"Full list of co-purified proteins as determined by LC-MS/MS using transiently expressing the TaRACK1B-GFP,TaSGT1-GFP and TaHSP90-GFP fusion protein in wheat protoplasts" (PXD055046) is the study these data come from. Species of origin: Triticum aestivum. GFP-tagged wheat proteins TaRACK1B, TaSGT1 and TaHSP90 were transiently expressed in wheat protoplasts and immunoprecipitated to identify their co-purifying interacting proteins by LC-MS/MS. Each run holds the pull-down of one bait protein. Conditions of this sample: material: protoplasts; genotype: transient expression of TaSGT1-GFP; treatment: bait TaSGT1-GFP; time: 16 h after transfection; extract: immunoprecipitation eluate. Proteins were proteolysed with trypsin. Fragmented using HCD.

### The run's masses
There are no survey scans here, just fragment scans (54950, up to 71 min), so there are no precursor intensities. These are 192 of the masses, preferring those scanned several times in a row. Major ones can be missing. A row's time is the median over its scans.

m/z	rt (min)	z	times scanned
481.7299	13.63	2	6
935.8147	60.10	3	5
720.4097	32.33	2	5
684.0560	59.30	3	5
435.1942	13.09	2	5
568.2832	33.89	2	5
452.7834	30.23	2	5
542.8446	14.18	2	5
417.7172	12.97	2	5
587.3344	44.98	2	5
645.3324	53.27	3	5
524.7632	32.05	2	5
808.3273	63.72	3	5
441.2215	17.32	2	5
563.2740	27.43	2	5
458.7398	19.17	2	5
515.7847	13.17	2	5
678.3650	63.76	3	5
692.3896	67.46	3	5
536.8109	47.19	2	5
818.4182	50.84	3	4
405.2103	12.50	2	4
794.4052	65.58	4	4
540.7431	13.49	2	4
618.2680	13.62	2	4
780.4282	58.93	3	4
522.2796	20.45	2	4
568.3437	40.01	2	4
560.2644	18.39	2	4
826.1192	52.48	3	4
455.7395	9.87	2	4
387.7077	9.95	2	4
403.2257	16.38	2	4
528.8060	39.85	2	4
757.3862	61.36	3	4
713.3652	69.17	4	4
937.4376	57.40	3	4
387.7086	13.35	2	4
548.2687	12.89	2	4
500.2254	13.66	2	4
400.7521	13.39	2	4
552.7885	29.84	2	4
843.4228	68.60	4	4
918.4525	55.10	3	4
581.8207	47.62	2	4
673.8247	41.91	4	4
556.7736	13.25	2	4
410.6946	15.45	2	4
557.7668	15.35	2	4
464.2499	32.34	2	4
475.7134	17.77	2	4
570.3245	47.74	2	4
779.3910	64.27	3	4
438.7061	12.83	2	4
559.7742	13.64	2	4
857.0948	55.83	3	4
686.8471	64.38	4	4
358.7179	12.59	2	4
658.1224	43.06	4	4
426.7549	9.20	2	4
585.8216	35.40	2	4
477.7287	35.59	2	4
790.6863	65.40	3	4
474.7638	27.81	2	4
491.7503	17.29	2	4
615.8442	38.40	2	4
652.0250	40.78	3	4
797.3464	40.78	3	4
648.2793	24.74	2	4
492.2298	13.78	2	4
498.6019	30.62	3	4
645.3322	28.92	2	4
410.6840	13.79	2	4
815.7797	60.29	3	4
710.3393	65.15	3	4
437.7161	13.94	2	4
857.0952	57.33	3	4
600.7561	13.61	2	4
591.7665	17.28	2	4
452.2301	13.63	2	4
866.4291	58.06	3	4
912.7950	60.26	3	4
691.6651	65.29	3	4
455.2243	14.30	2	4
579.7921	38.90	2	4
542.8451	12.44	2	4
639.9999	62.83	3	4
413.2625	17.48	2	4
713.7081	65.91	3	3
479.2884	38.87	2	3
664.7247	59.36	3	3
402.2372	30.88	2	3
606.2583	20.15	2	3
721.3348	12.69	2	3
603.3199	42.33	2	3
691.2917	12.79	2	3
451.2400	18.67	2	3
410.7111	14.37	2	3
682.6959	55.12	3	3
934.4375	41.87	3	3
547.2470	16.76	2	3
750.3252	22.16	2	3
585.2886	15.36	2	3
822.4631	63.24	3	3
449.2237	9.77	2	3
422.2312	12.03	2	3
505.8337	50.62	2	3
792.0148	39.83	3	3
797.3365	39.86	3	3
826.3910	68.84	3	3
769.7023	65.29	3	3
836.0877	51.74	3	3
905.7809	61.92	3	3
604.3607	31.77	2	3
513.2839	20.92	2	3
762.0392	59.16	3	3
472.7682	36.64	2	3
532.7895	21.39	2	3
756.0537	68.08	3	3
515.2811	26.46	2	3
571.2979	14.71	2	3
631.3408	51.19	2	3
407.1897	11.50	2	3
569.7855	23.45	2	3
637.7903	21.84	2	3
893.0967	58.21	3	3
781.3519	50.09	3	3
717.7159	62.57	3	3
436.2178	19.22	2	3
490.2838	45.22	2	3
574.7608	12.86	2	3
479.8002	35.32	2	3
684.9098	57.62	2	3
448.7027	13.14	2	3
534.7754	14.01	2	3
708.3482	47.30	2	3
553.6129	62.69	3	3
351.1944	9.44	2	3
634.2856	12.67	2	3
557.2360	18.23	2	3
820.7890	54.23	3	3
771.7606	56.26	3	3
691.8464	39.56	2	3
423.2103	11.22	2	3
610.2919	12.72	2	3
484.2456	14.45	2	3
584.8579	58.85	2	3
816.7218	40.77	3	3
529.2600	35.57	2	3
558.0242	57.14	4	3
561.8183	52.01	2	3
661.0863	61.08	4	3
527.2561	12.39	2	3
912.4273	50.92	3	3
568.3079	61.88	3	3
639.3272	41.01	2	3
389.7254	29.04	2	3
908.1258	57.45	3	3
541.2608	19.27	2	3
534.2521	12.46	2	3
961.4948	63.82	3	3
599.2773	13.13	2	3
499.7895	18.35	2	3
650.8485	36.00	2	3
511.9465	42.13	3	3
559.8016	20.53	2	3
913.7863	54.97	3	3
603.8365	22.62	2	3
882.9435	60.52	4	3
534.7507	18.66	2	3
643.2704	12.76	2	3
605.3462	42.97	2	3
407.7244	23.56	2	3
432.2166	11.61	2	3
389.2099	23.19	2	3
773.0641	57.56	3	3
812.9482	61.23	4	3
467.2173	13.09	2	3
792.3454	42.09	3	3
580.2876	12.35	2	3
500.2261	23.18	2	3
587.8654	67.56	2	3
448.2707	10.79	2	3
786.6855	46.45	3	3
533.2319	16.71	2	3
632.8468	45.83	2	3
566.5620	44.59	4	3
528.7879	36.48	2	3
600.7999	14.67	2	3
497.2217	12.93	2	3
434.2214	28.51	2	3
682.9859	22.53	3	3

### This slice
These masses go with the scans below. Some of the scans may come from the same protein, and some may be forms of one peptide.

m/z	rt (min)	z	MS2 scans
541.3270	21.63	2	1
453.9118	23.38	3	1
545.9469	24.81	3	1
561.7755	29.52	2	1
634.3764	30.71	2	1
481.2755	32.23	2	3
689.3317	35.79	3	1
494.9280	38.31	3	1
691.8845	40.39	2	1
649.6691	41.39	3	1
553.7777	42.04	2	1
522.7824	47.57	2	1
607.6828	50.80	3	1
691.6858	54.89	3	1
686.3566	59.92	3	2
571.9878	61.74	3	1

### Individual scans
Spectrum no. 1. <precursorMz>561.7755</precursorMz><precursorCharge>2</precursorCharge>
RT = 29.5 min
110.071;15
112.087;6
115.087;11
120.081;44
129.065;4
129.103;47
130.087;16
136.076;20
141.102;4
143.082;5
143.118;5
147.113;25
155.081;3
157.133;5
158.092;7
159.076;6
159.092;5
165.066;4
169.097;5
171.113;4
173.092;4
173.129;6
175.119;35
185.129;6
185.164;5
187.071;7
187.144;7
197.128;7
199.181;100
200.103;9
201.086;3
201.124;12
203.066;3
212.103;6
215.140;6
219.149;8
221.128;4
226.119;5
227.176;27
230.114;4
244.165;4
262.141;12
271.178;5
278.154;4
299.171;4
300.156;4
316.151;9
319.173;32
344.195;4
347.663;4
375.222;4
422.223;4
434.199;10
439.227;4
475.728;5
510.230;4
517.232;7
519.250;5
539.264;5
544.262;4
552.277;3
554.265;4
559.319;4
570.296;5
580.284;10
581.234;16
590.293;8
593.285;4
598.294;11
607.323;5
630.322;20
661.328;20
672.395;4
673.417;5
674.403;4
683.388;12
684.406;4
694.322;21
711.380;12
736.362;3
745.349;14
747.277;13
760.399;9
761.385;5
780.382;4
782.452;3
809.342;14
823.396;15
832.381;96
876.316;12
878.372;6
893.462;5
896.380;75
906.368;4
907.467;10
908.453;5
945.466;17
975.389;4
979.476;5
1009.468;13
Proposed peptides:
1) LLSDLM(+15.99)DGSR - confident, 99%
Source protein: RNA helicase (LOC123071901, A0A9R1JWI0)
Annotated peaks:
  175.119 y1
  319.173 y3
  434.199 y4
  581.234 y5
  694.322 y6
  347.663 y6++
  809.342 y7
  896.380 y8
  1009.468 y9
  227.176 b2
  158.092 y1-NH3
  630.322 y6-CH4SO
  745.349 y7-CH4SO
  832.381 y8-CH4SO
  878.372 y8-H2O
  945.466 y9-CH4SO
  199.181 a2
  316.151 internal-LSD
  112.087 Imm-R-NH3

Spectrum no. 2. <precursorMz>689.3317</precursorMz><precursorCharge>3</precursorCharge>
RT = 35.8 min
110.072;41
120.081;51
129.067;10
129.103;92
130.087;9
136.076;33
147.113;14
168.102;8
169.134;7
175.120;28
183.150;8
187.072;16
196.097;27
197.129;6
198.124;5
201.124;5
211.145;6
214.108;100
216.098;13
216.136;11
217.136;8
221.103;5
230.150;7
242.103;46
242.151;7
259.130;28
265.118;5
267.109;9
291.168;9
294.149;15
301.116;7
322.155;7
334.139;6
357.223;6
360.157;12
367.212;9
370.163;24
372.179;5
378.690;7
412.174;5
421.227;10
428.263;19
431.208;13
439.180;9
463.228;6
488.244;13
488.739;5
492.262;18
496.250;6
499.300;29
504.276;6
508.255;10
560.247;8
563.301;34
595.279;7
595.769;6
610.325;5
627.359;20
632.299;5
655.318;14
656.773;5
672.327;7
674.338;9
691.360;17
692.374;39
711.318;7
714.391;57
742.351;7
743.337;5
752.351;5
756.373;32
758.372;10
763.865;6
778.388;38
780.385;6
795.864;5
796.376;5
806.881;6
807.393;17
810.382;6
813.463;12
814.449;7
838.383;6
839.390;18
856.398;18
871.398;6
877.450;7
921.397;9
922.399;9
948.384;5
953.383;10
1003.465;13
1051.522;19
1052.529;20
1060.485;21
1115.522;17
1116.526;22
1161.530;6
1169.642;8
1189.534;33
Proposed peptides:
1) LQEHFSNFGEVSQAAVM(+15.99)R - confident, 99%
Source protein: RRM domain-containing protein (CFC21_006383, A0A9R1DBS5)
Annotated peaks:
  175.120 y1
  322.155 y2
  421.227 y3
  492.262 y4
  563.301 y5
  691.360 y6
  778.388 y7
  877.450 y8
  242.151 b2
  508.255 b4
  655.318 b5
  742.351 b6
  856.398 b7
  1003.465 b8
  1060.485 b9
  1189.534 b10
  595.279 b10++
  752.351 b13++
  357.223 y3-CH4SO
  428.263 y4-CH4SO
  499.300 y5-CH4SO
  627.359 y6-CH4SO
  674.338 y6-NH3
  714.391 y7-CH4SO
  813.463 y8-CH4SO
  839.390 y15-H2O++
  838.383 b7-H2O
  743.337 b13-H2O++
  1161.530 a10
  334.139 internal-FGE
  110.072 Imm-H
  120.081 Imm-F

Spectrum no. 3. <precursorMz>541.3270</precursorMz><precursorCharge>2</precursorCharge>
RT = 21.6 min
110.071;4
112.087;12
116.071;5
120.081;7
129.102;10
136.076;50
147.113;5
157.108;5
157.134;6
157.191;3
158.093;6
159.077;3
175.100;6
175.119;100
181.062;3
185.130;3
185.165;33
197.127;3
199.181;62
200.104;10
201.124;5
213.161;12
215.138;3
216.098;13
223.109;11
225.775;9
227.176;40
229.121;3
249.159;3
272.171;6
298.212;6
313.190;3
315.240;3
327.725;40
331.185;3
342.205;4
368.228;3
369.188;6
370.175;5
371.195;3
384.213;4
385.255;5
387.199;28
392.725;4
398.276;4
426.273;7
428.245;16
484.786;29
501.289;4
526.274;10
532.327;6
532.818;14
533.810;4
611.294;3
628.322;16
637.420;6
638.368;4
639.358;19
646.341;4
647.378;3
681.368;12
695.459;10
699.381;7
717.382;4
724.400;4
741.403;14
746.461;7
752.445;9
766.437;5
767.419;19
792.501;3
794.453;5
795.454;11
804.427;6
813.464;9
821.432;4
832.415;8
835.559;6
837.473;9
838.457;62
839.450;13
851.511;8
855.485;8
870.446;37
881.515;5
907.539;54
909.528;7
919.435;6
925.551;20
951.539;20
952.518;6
Proposed peptides:
1) ILAQIRPDR - confident, 98%
Source protein: RNA helicase (LOC123071901, A0A9R1JWI0)
Annotated peaks:
  175.119 y1
  387.199 y3
  392.725 y6++
  855.485 y7
  428.245 y7++
  484.786 y8++
  227.176 b2
  298.212 b3
  426.273 b4
  695.459 b6
  907.539 b8
  157.108 y1-H2O
  158.093 y1-NH3
  369.188 y3-H2O
  370.175 y3-NH3
  526.274 y4-NH3
  639.358 y5-NH3
  766.437 y6-H2O
  767.419 y6-NH3
  384.213 y6-NH3++
  837.473 y7-H2O
  838.457 y7-NH3
  951.539 y8-NH3
  199.181 a2
  398.276 a4
  532.327 p-H2O++
  532.818 p-NH3++
  157.134 internal-LA-CO
  185.130 internal-LA
  200.104 internal-AQ
  313.190 internal-LAQ
  112.087 Imm-R-NH3

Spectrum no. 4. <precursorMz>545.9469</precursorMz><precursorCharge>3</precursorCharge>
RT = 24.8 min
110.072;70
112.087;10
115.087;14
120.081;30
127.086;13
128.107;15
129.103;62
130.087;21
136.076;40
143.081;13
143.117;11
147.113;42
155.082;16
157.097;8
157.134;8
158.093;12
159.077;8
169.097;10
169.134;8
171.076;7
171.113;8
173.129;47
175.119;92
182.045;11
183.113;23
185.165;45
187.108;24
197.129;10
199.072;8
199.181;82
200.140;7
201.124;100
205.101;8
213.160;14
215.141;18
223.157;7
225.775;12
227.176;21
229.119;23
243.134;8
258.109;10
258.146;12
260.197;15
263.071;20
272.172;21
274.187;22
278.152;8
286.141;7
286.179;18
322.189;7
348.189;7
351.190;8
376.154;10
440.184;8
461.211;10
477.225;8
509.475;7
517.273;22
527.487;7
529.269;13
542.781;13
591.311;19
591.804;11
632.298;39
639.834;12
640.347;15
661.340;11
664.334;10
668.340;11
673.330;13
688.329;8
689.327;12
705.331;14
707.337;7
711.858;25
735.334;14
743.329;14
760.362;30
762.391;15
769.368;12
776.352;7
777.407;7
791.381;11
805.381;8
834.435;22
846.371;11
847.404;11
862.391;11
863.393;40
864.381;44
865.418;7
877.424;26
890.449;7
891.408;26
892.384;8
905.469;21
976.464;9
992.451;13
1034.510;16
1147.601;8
Proposed peptides:
1) LIDM(+15.99)LEAGHTNLHR - fairly confident, 95%
Source protein: RNA helicase (LOC123071901, A0A9R1JWI0)
Annotated peaks:
  175.119 y1
  640.347 y5
  777.407 y6
  834.435 y7
  905.469 y8
  1034.510 y9
  1147.601 y10
  705.331 y12++
  227.176 b2
  158.093 y1-NH3
  673.330 y12-CH4SO++
  199.181 a2
  258.109 internal-EAG
  376.154 internal-IDM(+15.99)
  110.072 Imm-H
  112.087 Imm-R-NH3

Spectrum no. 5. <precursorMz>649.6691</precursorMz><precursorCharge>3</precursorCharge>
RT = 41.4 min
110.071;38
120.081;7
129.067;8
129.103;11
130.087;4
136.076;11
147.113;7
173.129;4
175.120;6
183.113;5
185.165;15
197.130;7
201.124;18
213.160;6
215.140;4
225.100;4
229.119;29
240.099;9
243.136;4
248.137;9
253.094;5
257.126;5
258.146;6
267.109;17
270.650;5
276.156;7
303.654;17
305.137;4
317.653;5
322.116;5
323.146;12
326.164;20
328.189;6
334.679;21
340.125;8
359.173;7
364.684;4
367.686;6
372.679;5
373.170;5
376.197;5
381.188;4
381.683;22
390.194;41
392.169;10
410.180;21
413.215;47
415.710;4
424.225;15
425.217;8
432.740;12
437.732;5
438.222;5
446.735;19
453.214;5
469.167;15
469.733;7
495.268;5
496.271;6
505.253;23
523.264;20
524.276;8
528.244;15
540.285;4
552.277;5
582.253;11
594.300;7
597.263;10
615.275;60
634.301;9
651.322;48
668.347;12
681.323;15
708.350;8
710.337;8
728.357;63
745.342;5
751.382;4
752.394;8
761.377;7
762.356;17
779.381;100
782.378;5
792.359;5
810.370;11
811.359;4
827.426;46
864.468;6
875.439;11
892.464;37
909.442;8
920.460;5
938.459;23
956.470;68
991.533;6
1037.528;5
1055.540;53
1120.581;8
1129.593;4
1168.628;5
Proposed peptides:
1) ANHSIQQIVEVISDHEK - confident, 99%
Source protein: RNA helicase (LOC123071901, A0A9R1JWI0)
Annotated peaks:
  147.113 y1
  276.156 y2
  413.215 y3
  528.244 y4
  615.275 y5
  728.357 y6
  364.684 y6++
  827.426 y7
  956.470 y8
  1055.540 y9
  1168.628 y10
  323.146 b3
  410.180 b4
  523.264 b5
  651.322 b6
  326.164 b6++
  779.381 b7
  390.194 b7++
  892.464 b8
  446.735 b8++
  991.533 b9
  496.271 b9++
  1120.581 b10
  129.103 y1-H2O
  130.087 y1-NH3
  258.146 y2-H2O
  597.263 y5-H2O
  938.459 y8-H2O
  469.733 y8-H2O++
  1037.528 y9-H2O
  305.137 b3-H2O
  392.169 b4-H2O
  505.253 b5-H2O
  634.301 b6-NH3
  317.653 b6-NH3++
  761.377 b7-H2O
  762.356 b7-NH3
  381.188 b7-H2O++
  381.683 b7-NH3++
  875.439 b8-NH3
  437.732 b8-H2O++
  438.222 b8-NH3++
  552.277 b10-NH3++
  495.268 a5
  751.382 a7
  864.468 a8
  173.129 internal-SI-CO
  183.113 internal-SI-H2O
  185.165 internal-IV-CO
  201.124 internal-SI
  213.160 internal-IV
  225.100 internal-HS
  229.119 internal-VE
  253.094 internal-DH
  257.126 internal-QQ
  267.109 internal-HE
  322.116 internal-SDH-H2O
  328.189 internal-VEV
  340.125 internal-SDH
  469.167 internal-SDHE
  110.071 Imm-H

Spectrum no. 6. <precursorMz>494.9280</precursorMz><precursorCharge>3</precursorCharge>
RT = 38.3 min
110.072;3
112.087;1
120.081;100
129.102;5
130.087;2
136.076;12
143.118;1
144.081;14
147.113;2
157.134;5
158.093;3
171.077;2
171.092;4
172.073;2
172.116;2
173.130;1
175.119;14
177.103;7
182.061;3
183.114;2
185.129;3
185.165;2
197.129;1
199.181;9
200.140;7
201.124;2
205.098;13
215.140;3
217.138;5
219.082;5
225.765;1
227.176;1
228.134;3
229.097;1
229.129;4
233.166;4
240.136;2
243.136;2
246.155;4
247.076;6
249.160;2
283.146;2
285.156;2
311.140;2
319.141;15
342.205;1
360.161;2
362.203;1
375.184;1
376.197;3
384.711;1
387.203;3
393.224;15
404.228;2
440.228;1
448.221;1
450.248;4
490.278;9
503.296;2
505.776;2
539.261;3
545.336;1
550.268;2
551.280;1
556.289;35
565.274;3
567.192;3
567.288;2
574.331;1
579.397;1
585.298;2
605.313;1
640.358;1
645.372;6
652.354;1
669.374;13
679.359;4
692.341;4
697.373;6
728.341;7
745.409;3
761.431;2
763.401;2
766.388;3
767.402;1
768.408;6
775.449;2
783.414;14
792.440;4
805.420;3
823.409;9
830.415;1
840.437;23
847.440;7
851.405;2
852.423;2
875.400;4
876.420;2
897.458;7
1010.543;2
Proposed peptides:
1) LIDMLEAGHTNLR - fairly confident, 90%
Source protein: a variant or close relative of RNA helicase (LOC123071901, A0A9R1JWI0)
Annotated peaks:
  175.119 y1
  503.296 y4
  640.358 y5
  697.373 y6
  768.408 y7
  384.711 y7++
  897.458 y8
  1010.543 y9
  505.776 y9++
  227.176 b2
  342.205 b3
  158.093 y1-NH3
  679.359 y6-H2O
  376.197 y7-NH3++
  440.228 y8-H2O++
  199.181 a2
  110.072 Imm-H
  112.087 Imm-R-NH3
Probably co-isolated: FGNIYFAR, 2+, precursor 494.26. Ions: b2 205.098, b3 319.141, y3 393.224, y4 556.289, y5 669.374, y6 783.414, y7 840.437

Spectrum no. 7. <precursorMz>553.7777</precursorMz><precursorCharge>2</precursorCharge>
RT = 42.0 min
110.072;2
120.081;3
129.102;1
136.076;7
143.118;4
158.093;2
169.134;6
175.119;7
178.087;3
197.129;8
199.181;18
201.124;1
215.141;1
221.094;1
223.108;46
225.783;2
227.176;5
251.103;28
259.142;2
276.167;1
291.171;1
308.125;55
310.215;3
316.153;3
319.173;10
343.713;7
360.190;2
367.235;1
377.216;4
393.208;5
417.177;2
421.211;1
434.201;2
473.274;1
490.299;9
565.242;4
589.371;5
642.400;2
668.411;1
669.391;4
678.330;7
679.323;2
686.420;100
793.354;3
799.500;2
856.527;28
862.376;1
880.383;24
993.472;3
Relative to scan 1, this peptide measures about 16.00 Da lighter. Recurring here: that scan's b2, y1, y3 and y4. Moved by the same mass: scan 1's y5 to 565.242, y6 to 678.330, y7 to 793.354, y8 to 880.383, y9 to 993.472.
Proposed peptides:
1) LLSDLMDGSR - confident, 99%
Source protein: RNA helicase (LOC123071901, A0A9R1JWI0)
Annotated peaks:
  175.119 y1
  319.173 y3
  434.201 y4
  565.242 y5
  678.330 y6
  793.354 y7
  880.383 y8
  993.472 y9
  227.176 b2
  158.093 y1-NH3
  417.177 y4-NH3
  862.376 y8-H2O
  199.181 a2
  316.153 internal-LSD
Probably co-isolated: SYGLPVITTR, 2+, precursor 553.81. Ions: b2 251.103, y2 276.167, b3 308.125, y3 377.216, b4 421.211, y4 490.299, y5 589.371, y6 686.420, y8 856.527

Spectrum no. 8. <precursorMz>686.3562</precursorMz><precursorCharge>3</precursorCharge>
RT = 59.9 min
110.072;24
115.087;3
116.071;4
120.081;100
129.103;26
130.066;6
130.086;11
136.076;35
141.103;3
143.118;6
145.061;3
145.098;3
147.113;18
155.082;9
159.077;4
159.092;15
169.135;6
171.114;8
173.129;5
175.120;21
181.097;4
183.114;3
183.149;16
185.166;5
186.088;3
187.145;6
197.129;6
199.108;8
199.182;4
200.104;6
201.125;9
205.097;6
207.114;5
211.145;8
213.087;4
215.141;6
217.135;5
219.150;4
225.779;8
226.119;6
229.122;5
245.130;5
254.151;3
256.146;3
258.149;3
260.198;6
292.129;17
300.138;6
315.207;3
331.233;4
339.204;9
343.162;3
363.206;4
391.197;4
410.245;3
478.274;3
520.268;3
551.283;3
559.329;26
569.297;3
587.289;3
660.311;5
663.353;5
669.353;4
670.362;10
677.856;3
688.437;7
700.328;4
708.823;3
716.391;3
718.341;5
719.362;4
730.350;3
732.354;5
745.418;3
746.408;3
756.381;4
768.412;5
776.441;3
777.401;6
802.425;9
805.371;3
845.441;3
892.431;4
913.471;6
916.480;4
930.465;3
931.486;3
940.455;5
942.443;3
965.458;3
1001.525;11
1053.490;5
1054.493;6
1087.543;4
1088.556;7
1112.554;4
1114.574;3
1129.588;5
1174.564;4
Proposed peptides:
1) SGFVEPTPIQAQGWPMALK - confident, 99%
Source protein: RNA helicase (LOC123071901, A0A9R1JWI0)
Annotated peaks:
  147.113 y1
  260.198 y2
  331.233 y3
  559.329 y5
  802.425 y7
  1001.525 y9
  1129.588 y10
  670.362 y12++
  145.061 b2
  292.129 b3
  391.197 b4
  718.341 b7
  129.103 y1-H2O
  130.086 y1-NH3
  1112.554 y10-NH3
  700.328 b7-H2O
  363.206 a4
  300.138 internal-PMA
  339.204 internal-PIQ
  120.081 Imm-F
  159.092 Imm-W

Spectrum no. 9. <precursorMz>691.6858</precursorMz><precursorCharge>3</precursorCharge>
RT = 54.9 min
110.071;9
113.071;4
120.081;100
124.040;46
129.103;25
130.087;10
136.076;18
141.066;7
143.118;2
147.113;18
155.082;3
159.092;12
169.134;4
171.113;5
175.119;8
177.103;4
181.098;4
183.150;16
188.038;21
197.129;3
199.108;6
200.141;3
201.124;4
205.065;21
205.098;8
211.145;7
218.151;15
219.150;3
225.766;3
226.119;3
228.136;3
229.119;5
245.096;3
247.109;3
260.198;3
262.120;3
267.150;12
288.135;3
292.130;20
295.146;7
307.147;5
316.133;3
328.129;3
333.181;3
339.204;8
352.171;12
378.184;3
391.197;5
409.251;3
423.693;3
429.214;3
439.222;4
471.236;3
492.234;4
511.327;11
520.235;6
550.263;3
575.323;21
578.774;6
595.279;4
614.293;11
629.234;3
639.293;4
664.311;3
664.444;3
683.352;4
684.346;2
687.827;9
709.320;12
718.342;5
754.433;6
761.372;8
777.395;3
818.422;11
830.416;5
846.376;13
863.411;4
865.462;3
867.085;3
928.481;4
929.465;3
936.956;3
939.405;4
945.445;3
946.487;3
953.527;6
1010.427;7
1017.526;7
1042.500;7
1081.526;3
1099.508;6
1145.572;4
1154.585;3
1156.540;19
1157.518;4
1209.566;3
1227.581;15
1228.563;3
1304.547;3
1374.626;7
Compared with scan 8, this peptide measures about 15.99 Da heavier. Shared peaks include that scan's b3, b4, b7, y1 and y2. Moved by the same mass: that scan's y5 to 575.323, y7 to 818.422, y9 to 1017.526, y10 to 1145.572.
Proposed peptides:
1) SGFVEPTPIQAQGWPM(+15.99)ALK - confident, 99%
Source protein: RNA helicase (LOC123071901, A0A9R1JWI0)
Annotated peaks:
  147.113 y1
  260.198 y2
  575.323 y5
  818.422 y7
  946.487 y8
  1017.526 y9
  1145.572 y10
  292.130 b3
  391.197 b4
  520.235 b5
  718.342 b7
  928.481 b9
  129.103 y1-H2O
  130.087 y1-NH3
  511.327 y5-CH4SO
  929.465 y8-NH3
  953.527 y9-CH4SO
  316.133 internal-PM(+15.99)A
  339.204 internal-PIQ
  120.081 Imm-F
  159.092 Imm-W

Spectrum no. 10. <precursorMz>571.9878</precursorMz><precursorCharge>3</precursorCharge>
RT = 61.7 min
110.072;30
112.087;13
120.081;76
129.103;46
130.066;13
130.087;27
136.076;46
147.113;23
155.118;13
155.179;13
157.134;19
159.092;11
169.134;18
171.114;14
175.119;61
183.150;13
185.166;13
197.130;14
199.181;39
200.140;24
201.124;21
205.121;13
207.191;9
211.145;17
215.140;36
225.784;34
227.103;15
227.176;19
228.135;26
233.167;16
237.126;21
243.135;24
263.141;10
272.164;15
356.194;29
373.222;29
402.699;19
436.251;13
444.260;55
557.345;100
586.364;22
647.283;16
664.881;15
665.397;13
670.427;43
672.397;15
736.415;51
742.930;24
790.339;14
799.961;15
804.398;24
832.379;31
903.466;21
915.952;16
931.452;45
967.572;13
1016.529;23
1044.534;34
Proposed peptides:
1) LEQGDGPIVLILAPTR and a sodium ion in place of a proton (+21.982 Da), position not fixed by the fragments - fairly confident, 90%
Source protein: RNA helicase (LOC123071901, A0A9R1JWI0)
Annotated peaks:
  175.119 y1
  373.222 y3
  444.260 y4
  557.345 y5
  670.427 y6
  672.397 y13++
  736.415 y14++
  243.135 b2
  832.379 b8
  931.452 b9
  1044.534 b10
  356.194 y3-NH3
  215.140 a2
  112.087 Imm-R-NH3

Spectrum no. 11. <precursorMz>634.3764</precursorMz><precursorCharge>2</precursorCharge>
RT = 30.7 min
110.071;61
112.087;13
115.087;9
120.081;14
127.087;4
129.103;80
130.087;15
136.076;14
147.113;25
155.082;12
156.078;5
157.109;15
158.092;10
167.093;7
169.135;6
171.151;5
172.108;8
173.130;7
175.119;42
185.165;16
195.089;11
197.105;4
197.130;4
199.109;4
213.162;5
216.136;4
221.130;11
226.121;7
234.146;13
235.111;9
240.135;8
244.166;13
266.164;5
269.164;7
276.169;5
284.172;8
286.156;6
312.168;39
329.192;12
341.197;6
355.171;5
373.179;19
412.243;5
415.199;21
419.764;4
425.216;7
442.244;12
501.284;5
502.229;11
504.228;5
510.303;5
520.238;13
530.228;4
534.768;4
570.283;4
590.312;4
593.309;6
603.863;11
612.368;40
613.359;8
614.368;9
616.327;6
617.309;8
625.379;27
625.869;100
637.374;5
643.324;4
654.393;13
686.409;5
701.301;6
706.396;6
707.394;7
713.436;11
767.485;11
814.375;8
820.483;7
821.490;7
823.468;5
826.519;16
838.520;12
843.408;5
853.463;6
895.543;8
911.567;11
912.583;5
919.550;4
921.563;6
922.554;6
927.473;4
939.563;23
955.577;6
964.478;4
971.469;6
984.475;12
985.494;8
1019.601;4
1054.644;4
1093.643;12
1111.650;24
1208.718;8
Proposed peptides:
1) RGVEIVIATPGR - confident, 99%
Source protein: RNA helicase (LOC123071901, A0A9R1JWI0)
Annotated peaks:
  175.119 y1
  329.192 y3
  501.284 y5
  614.368 y6
  713.436 y7
  826.519 y8
  955.577 y9
  1054.644 y10
  1111.650 y11
  442.244 b4
  654.393 b6
  767.485 b7
  838.520 b8
  419.764 b8++
  939.563 b9
  1093.643 b11
  157.109 y1-H2O
  158.092 y1-NH3
  312.168 y3-NH3
  197.105 b2-NH3
  425.216 b4-NH3
  637.374 b6-NH3
  821.490 b8-NH3
  921.563 b9-H2O
  922.554 b9-NH3
  1019.601 b10-NH3
  510.303 b10-NH3++
  911.567 a9
  625.379 p-H2O++
  625.869 p-NH3++
  112.087 Imm-R-NH3

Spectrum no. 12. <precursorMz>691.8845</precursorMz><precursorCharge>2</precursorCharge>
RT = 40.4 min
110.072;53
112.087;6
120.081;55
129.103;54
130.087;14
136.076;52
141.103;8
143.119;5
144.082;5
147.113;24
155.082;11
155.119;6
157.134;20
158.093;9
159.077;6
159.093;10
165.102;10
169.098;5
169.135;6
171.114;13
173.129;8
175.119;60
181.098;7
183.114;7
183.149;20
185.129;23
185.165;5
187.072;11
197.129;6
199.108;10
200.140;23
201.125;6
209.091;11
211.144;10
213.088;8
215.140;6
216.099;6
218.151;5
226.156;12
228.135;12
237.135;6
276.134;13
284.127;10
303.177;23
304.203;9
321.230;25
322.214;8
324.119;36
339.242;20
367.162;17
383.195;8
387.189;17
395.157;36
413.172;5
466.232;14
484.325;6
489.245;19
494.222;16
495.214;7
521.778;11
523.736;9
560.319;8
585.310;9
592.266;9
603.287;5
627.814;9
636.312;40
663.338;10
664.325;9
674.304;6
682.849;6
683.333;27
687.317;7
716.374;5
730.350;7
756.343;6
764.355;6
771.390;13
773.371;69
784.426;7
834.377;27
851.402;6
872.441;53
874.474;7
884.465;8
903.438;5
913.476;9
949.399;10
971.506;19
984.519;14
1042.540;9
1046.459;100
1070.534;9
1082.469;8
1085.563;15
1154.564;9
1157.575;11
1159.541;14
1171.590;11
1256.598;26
Proposed peptides:
1) IALTAEDNAPLVR - fairly confident, 90%
Source protein: FYVE-type domain-containing protein (LOC542816, A0A9R1DDJ3)
Annotated peaks:
  175.119 y1
  484.325 y4
  784.426 y7
  913.476 y8
  984.519 y9
  1085.563 y10
  185.129 b2
  158.093 y1-NH3
  157.134 a2
  112.087 Imm-R-NH3
Probably co-isolated: KPIPDFSFYDR, 2+, precursor 692.85. Ions: b2 226.156, b3 339.242, y6 834.377, y8 1046.459, y9 1159.541, y10 1256.598

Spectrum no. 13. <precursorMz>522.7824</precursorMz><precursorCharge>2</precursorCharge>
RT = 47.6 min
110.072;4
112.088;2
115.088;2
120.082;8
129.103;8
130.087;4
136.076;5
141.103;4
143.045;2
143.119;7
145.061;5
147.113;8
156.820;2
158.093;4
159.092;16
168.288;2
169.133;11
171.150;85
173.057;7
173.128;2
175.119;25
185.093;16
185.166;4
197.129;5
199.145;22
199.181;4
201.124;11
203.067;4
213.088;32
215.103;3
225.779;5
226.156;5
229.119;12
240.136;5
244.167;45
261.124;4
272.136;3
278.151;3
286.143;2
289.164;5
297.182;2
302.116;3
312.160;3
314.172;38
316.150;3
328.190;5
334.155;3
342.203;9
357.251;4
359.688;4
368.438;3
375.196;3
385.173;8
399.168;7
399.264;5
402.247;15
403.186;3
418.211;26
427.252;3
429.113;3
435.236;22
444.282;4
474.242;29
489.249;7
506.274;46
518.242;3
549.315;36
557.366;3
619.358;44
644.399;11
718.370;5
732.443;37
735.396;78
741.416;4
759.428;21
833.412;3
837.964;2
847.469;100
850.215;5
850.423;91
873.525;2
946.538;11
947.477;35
Proposed peptides:
1) DGLDSLSLPK - fairly confident, 90%
Source protein: RNA helicase (LOC123071901, A0A9R1JWI0)
Annotated peaks:
  147.113 y1
  244.167 y2
  357.251 y3
  444.282 y4
  557.366 y5
  644.399 y6
  759.428 y7
  173.057 b2
  286.143 b3
  129.103 y1-H2O
  130.087 y1-NH3
  226.156 y2-H2O
  427.252 y4-NH3
  741.416 y7-H2O
  145.061 a2
Probably co-isolated: VVDLLAPYR, 2+, precursor 523.31. Ions: y1 175.119, b2 199.145, b3 314.172, y3 435.236, y4 506.274, y5 619.358, y6 732.443, y7 847.469, y8 946.538

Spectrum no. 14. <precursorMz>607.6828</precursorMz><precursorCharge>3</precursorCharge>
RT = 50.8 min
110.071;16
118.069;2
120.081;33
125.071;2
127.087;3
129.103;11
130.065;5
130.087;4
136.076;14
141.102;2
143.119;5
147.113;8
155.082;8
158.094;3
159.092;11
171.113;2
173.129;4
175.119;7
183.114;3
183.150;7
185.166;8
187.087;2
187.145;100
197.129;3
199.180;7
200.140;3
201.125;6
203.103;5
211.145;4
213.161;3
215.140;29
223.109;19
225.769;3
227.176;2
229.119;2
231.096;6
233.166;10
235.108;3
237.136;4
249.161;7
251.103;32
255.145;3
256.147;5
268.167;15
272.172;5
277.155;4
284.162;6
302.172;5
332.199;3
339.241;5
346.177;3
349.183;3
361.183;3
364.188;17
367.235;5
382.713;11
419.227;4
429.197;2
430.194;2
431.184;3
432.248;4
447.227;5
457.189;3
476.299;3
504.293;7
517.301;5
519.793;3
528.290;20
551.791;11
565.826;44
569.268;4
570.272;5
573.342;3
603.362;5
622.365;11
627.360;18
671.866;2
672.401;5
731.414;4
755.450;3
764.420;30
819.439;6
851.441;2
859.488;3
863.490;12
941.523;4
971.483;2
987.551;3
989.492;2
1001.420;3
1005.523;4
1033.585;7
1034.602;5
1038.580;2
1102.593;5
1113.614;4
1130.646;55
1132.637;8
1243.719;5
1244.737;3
Proposed peptides:
1) TLSYILPGLVHVGAQPR - confident, 99%
Source protein: RNA helicase (LOC123071901, A0A9R1JWI0)
Annotated peaks:
  175.119 y1
  272.172 y2
  528.290 y5
  627.360 y6
  764.420 y7
  382.713 y7++
  863.490 y8
  432.248 y8++
  1033.585 y10
  517.301 y10++
  1130.646 y11
  565.826 y11++
  1243.719 y12
  622.365 y12++
  215.140 b2
  302.172 b3
  158.094 y1-NH3
  255.145 y2-NH3
  1113.614 y11-NH3
  197.129 b2-H2O
  284.162 b3-H2O
  447.227 b4-H2O
  187.145 a2
  127.087 internal-PG-CO
  143.119 internal-GL-CO
  155.082 internal-PG
  171.113 internal-GL
  173.129 internal-LS-CO
  183.114 internal-LS-H2O
  183.150 internal-LP-CO
  185.166 internal-LV-CO
  199.180 internal-IL-CO
  201.125 internal-LS
  211.145 internal-LP
  213.161 internal-LV
  223.109 internal-SY-CO
  227.176 internal-IL
  237.136 internal-VH
  249.161 internal-YI-CO
  251.103 internal-SY
  268.167 internal-LPG
  277.155 internal-YI
  346.177 internal-LSY-H2O
  364.188 internal-LSY
  367.235 internal-PGLV
  504.293 internal-PGLVH
  603.362 internal-PGLVHV
  110.071 Imm-H
  136.076 Imm-Y

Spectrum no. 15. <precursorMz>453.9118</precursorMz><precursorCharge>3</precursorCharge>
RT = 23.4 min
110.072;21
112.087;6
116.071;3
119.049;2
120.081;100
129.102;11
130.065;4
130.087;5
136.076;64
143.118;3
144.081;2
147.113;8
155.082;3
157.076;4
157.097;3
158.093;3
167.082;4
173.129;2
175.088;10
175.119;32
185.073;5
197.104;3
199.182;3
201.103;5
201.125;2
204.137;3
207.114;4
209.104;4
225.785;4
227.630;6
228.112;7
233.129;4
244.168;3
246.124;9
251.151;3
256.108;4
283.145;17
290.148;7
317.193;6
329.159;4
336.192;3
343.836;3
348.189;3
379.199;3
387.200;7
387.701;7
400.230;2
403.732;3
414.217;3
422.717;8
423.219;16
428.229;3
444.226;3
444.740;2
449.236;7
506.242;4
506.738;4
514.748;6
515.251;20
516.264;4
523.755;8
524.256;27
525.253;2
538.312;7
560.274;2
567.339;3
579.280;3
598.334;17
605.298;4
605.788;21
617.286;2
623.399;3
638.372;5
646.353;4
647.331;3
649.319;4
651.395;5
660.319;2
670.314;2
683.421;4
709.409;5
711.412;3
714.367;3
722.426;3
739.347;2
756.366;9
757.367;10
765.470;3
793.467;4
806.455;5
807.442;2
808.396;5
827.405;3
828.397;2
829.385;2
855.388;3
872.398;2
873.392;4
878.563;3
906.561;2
Proposed peptides:
1) GRDVIGIAETGSGK - fairly confident, 90%
Source protein: RNA helicase (LOC123071901, A0A9R1JWI0)
Annotated peaks:
  147.113 y1
  204.137 y2
  348.189 y4
  449.236 y5
  649.319 y7
  329.159 b3
  428.229 b4
  598.334 b6
  711.412 b7
  129.102 y1-H2O
  130.087 y1-NH3
  560.274 y6-H2O
  197.104 b2-NH3
  400.230 a4
  683.421 a7
  112.087 Imm-R-NH3

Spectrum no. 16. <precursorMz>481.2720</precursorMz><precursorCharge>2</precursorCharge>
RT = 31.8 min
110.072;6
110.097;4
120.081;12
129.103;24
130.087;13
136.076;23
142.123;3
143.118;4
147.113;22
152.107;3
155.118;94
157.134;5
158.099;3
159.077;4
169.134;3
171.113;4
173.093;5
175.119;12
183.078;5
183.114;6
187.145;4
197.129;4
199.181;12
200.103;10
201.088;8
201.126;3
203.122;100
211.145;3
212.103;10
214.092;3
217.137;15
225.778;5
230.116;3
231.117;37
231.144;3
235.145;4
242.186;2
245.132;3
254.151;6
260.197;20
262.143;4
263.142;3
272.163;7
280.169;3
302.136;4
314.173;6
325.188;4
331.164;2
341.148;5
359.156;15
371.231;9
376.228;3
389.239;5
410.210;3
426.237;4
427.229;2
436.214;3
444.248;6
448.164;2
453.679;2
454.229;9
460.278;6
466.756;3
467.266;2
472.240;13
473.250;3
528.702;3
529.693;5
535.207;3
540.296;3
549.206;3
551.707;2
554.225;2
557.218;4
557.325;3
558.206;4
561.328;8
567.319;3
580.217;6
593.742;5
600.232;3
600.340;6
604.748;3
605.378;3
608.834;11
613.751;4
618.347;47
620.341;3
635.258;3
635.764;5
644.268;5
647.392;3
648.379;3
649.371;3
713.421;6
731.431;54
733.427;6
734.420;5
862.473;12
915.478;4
Proposed peptides:
1) VMIGTAELK - confident, 99%
Source protein: RNA helicase (LOC123071901, A0A9R1JWI0)
Annotated peaks:
  147.113 y1
  260.197 y2
  389.239 y3
  460.278 y4
  561.328 y5
  618.347 y6
  731.431 y7
  862.473 y8
  231.117 b2
  129.103 y1-H2O
  130.087 y1-NH3
  242.186 y2-H2O
  371.231 y3-H2O
  272.163 y5-H2O++
  600.340 y6-H2O
  713.421 y7-H2O
  203.122 a2
  212.103 internal-GTA-H2O
  230.116 internal-GTA
  302.136 internal-TAE
  314.173 internal-AEL
  359.156 internal-GTAE

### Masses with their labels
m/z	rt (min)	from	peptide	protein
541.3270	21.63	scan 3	ILAQIRPDR	RNA helicase (A0A9R1JWI0)
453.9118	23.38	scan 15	GRDVIGIAETGSGK	RNA helicase (A0A9R1JWI0)
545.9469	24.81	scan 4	LIDM(+15.99)LEAGHTNLHR	RNA helicase (A0A9R1JWI0)
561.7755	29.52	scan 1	LLSDLM(+15.99)DGSR	RNA helicase (A0A9R1JWI0)
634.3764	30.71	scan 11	RGVEIVIATPGR	RNA helicase (A0A9R1JWI0)
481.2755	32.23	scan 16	VMIGTAELK	RNA helicase (A0A9R1JWI0)
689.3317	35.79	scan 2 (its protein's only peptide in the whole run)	LQEHFSNFGEVSQAAVM(+15.99)R	RRM domain-containing protein (A0A9R1DBS5) (rests on one peptide)
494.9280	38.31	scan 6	LIDMLEAGHTNLR	a variant or close relative of RNA helicase (A0A9R1JWI0)
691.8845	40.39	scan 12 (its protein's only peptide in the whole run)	IALTAEDNAPLVR	FYVE-type domain-containing protein (A0A9R1DDJ3) (rests on one peptide)
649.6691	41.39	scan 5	ANHSIQQIVEVISDHEK	RNA helicase (A0A9R1JWI0)
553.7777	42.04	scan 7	LLSDLMDGSR	RNA helicase (A0A9R1JWI0)
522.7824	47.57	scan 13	DGLDSLSLPK	RNA helicase (A0A9R1JWI0)
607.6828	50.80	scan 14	TLSYILPGLVHVGAQPR	RNA helicase (A0A9R1JWI0)
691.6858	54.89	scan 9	SGFVEPTPIQAQGWPM(+15.99)ALK	RNA helicase (A0A9R1JWI0)
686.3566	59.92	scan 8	SGFVEPTPIQAQGWPMALK	RNA helicase (A0A9R1JWI0)
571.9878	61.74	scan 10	LEQGDGPIVLILAPTR plus a sodium ion in place of a proton (+21.982 Da), site not determined	RNA helicase (A0A9R1JWI0)

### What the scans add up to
- Scans 1, 3, 4, 5, 6, 7, 8, 9, 10, 11, 13, 14, 15 and 16: 12 peptides of RNA helicase (LOC123071901, A0A9R1JWI0) or of its close relatives.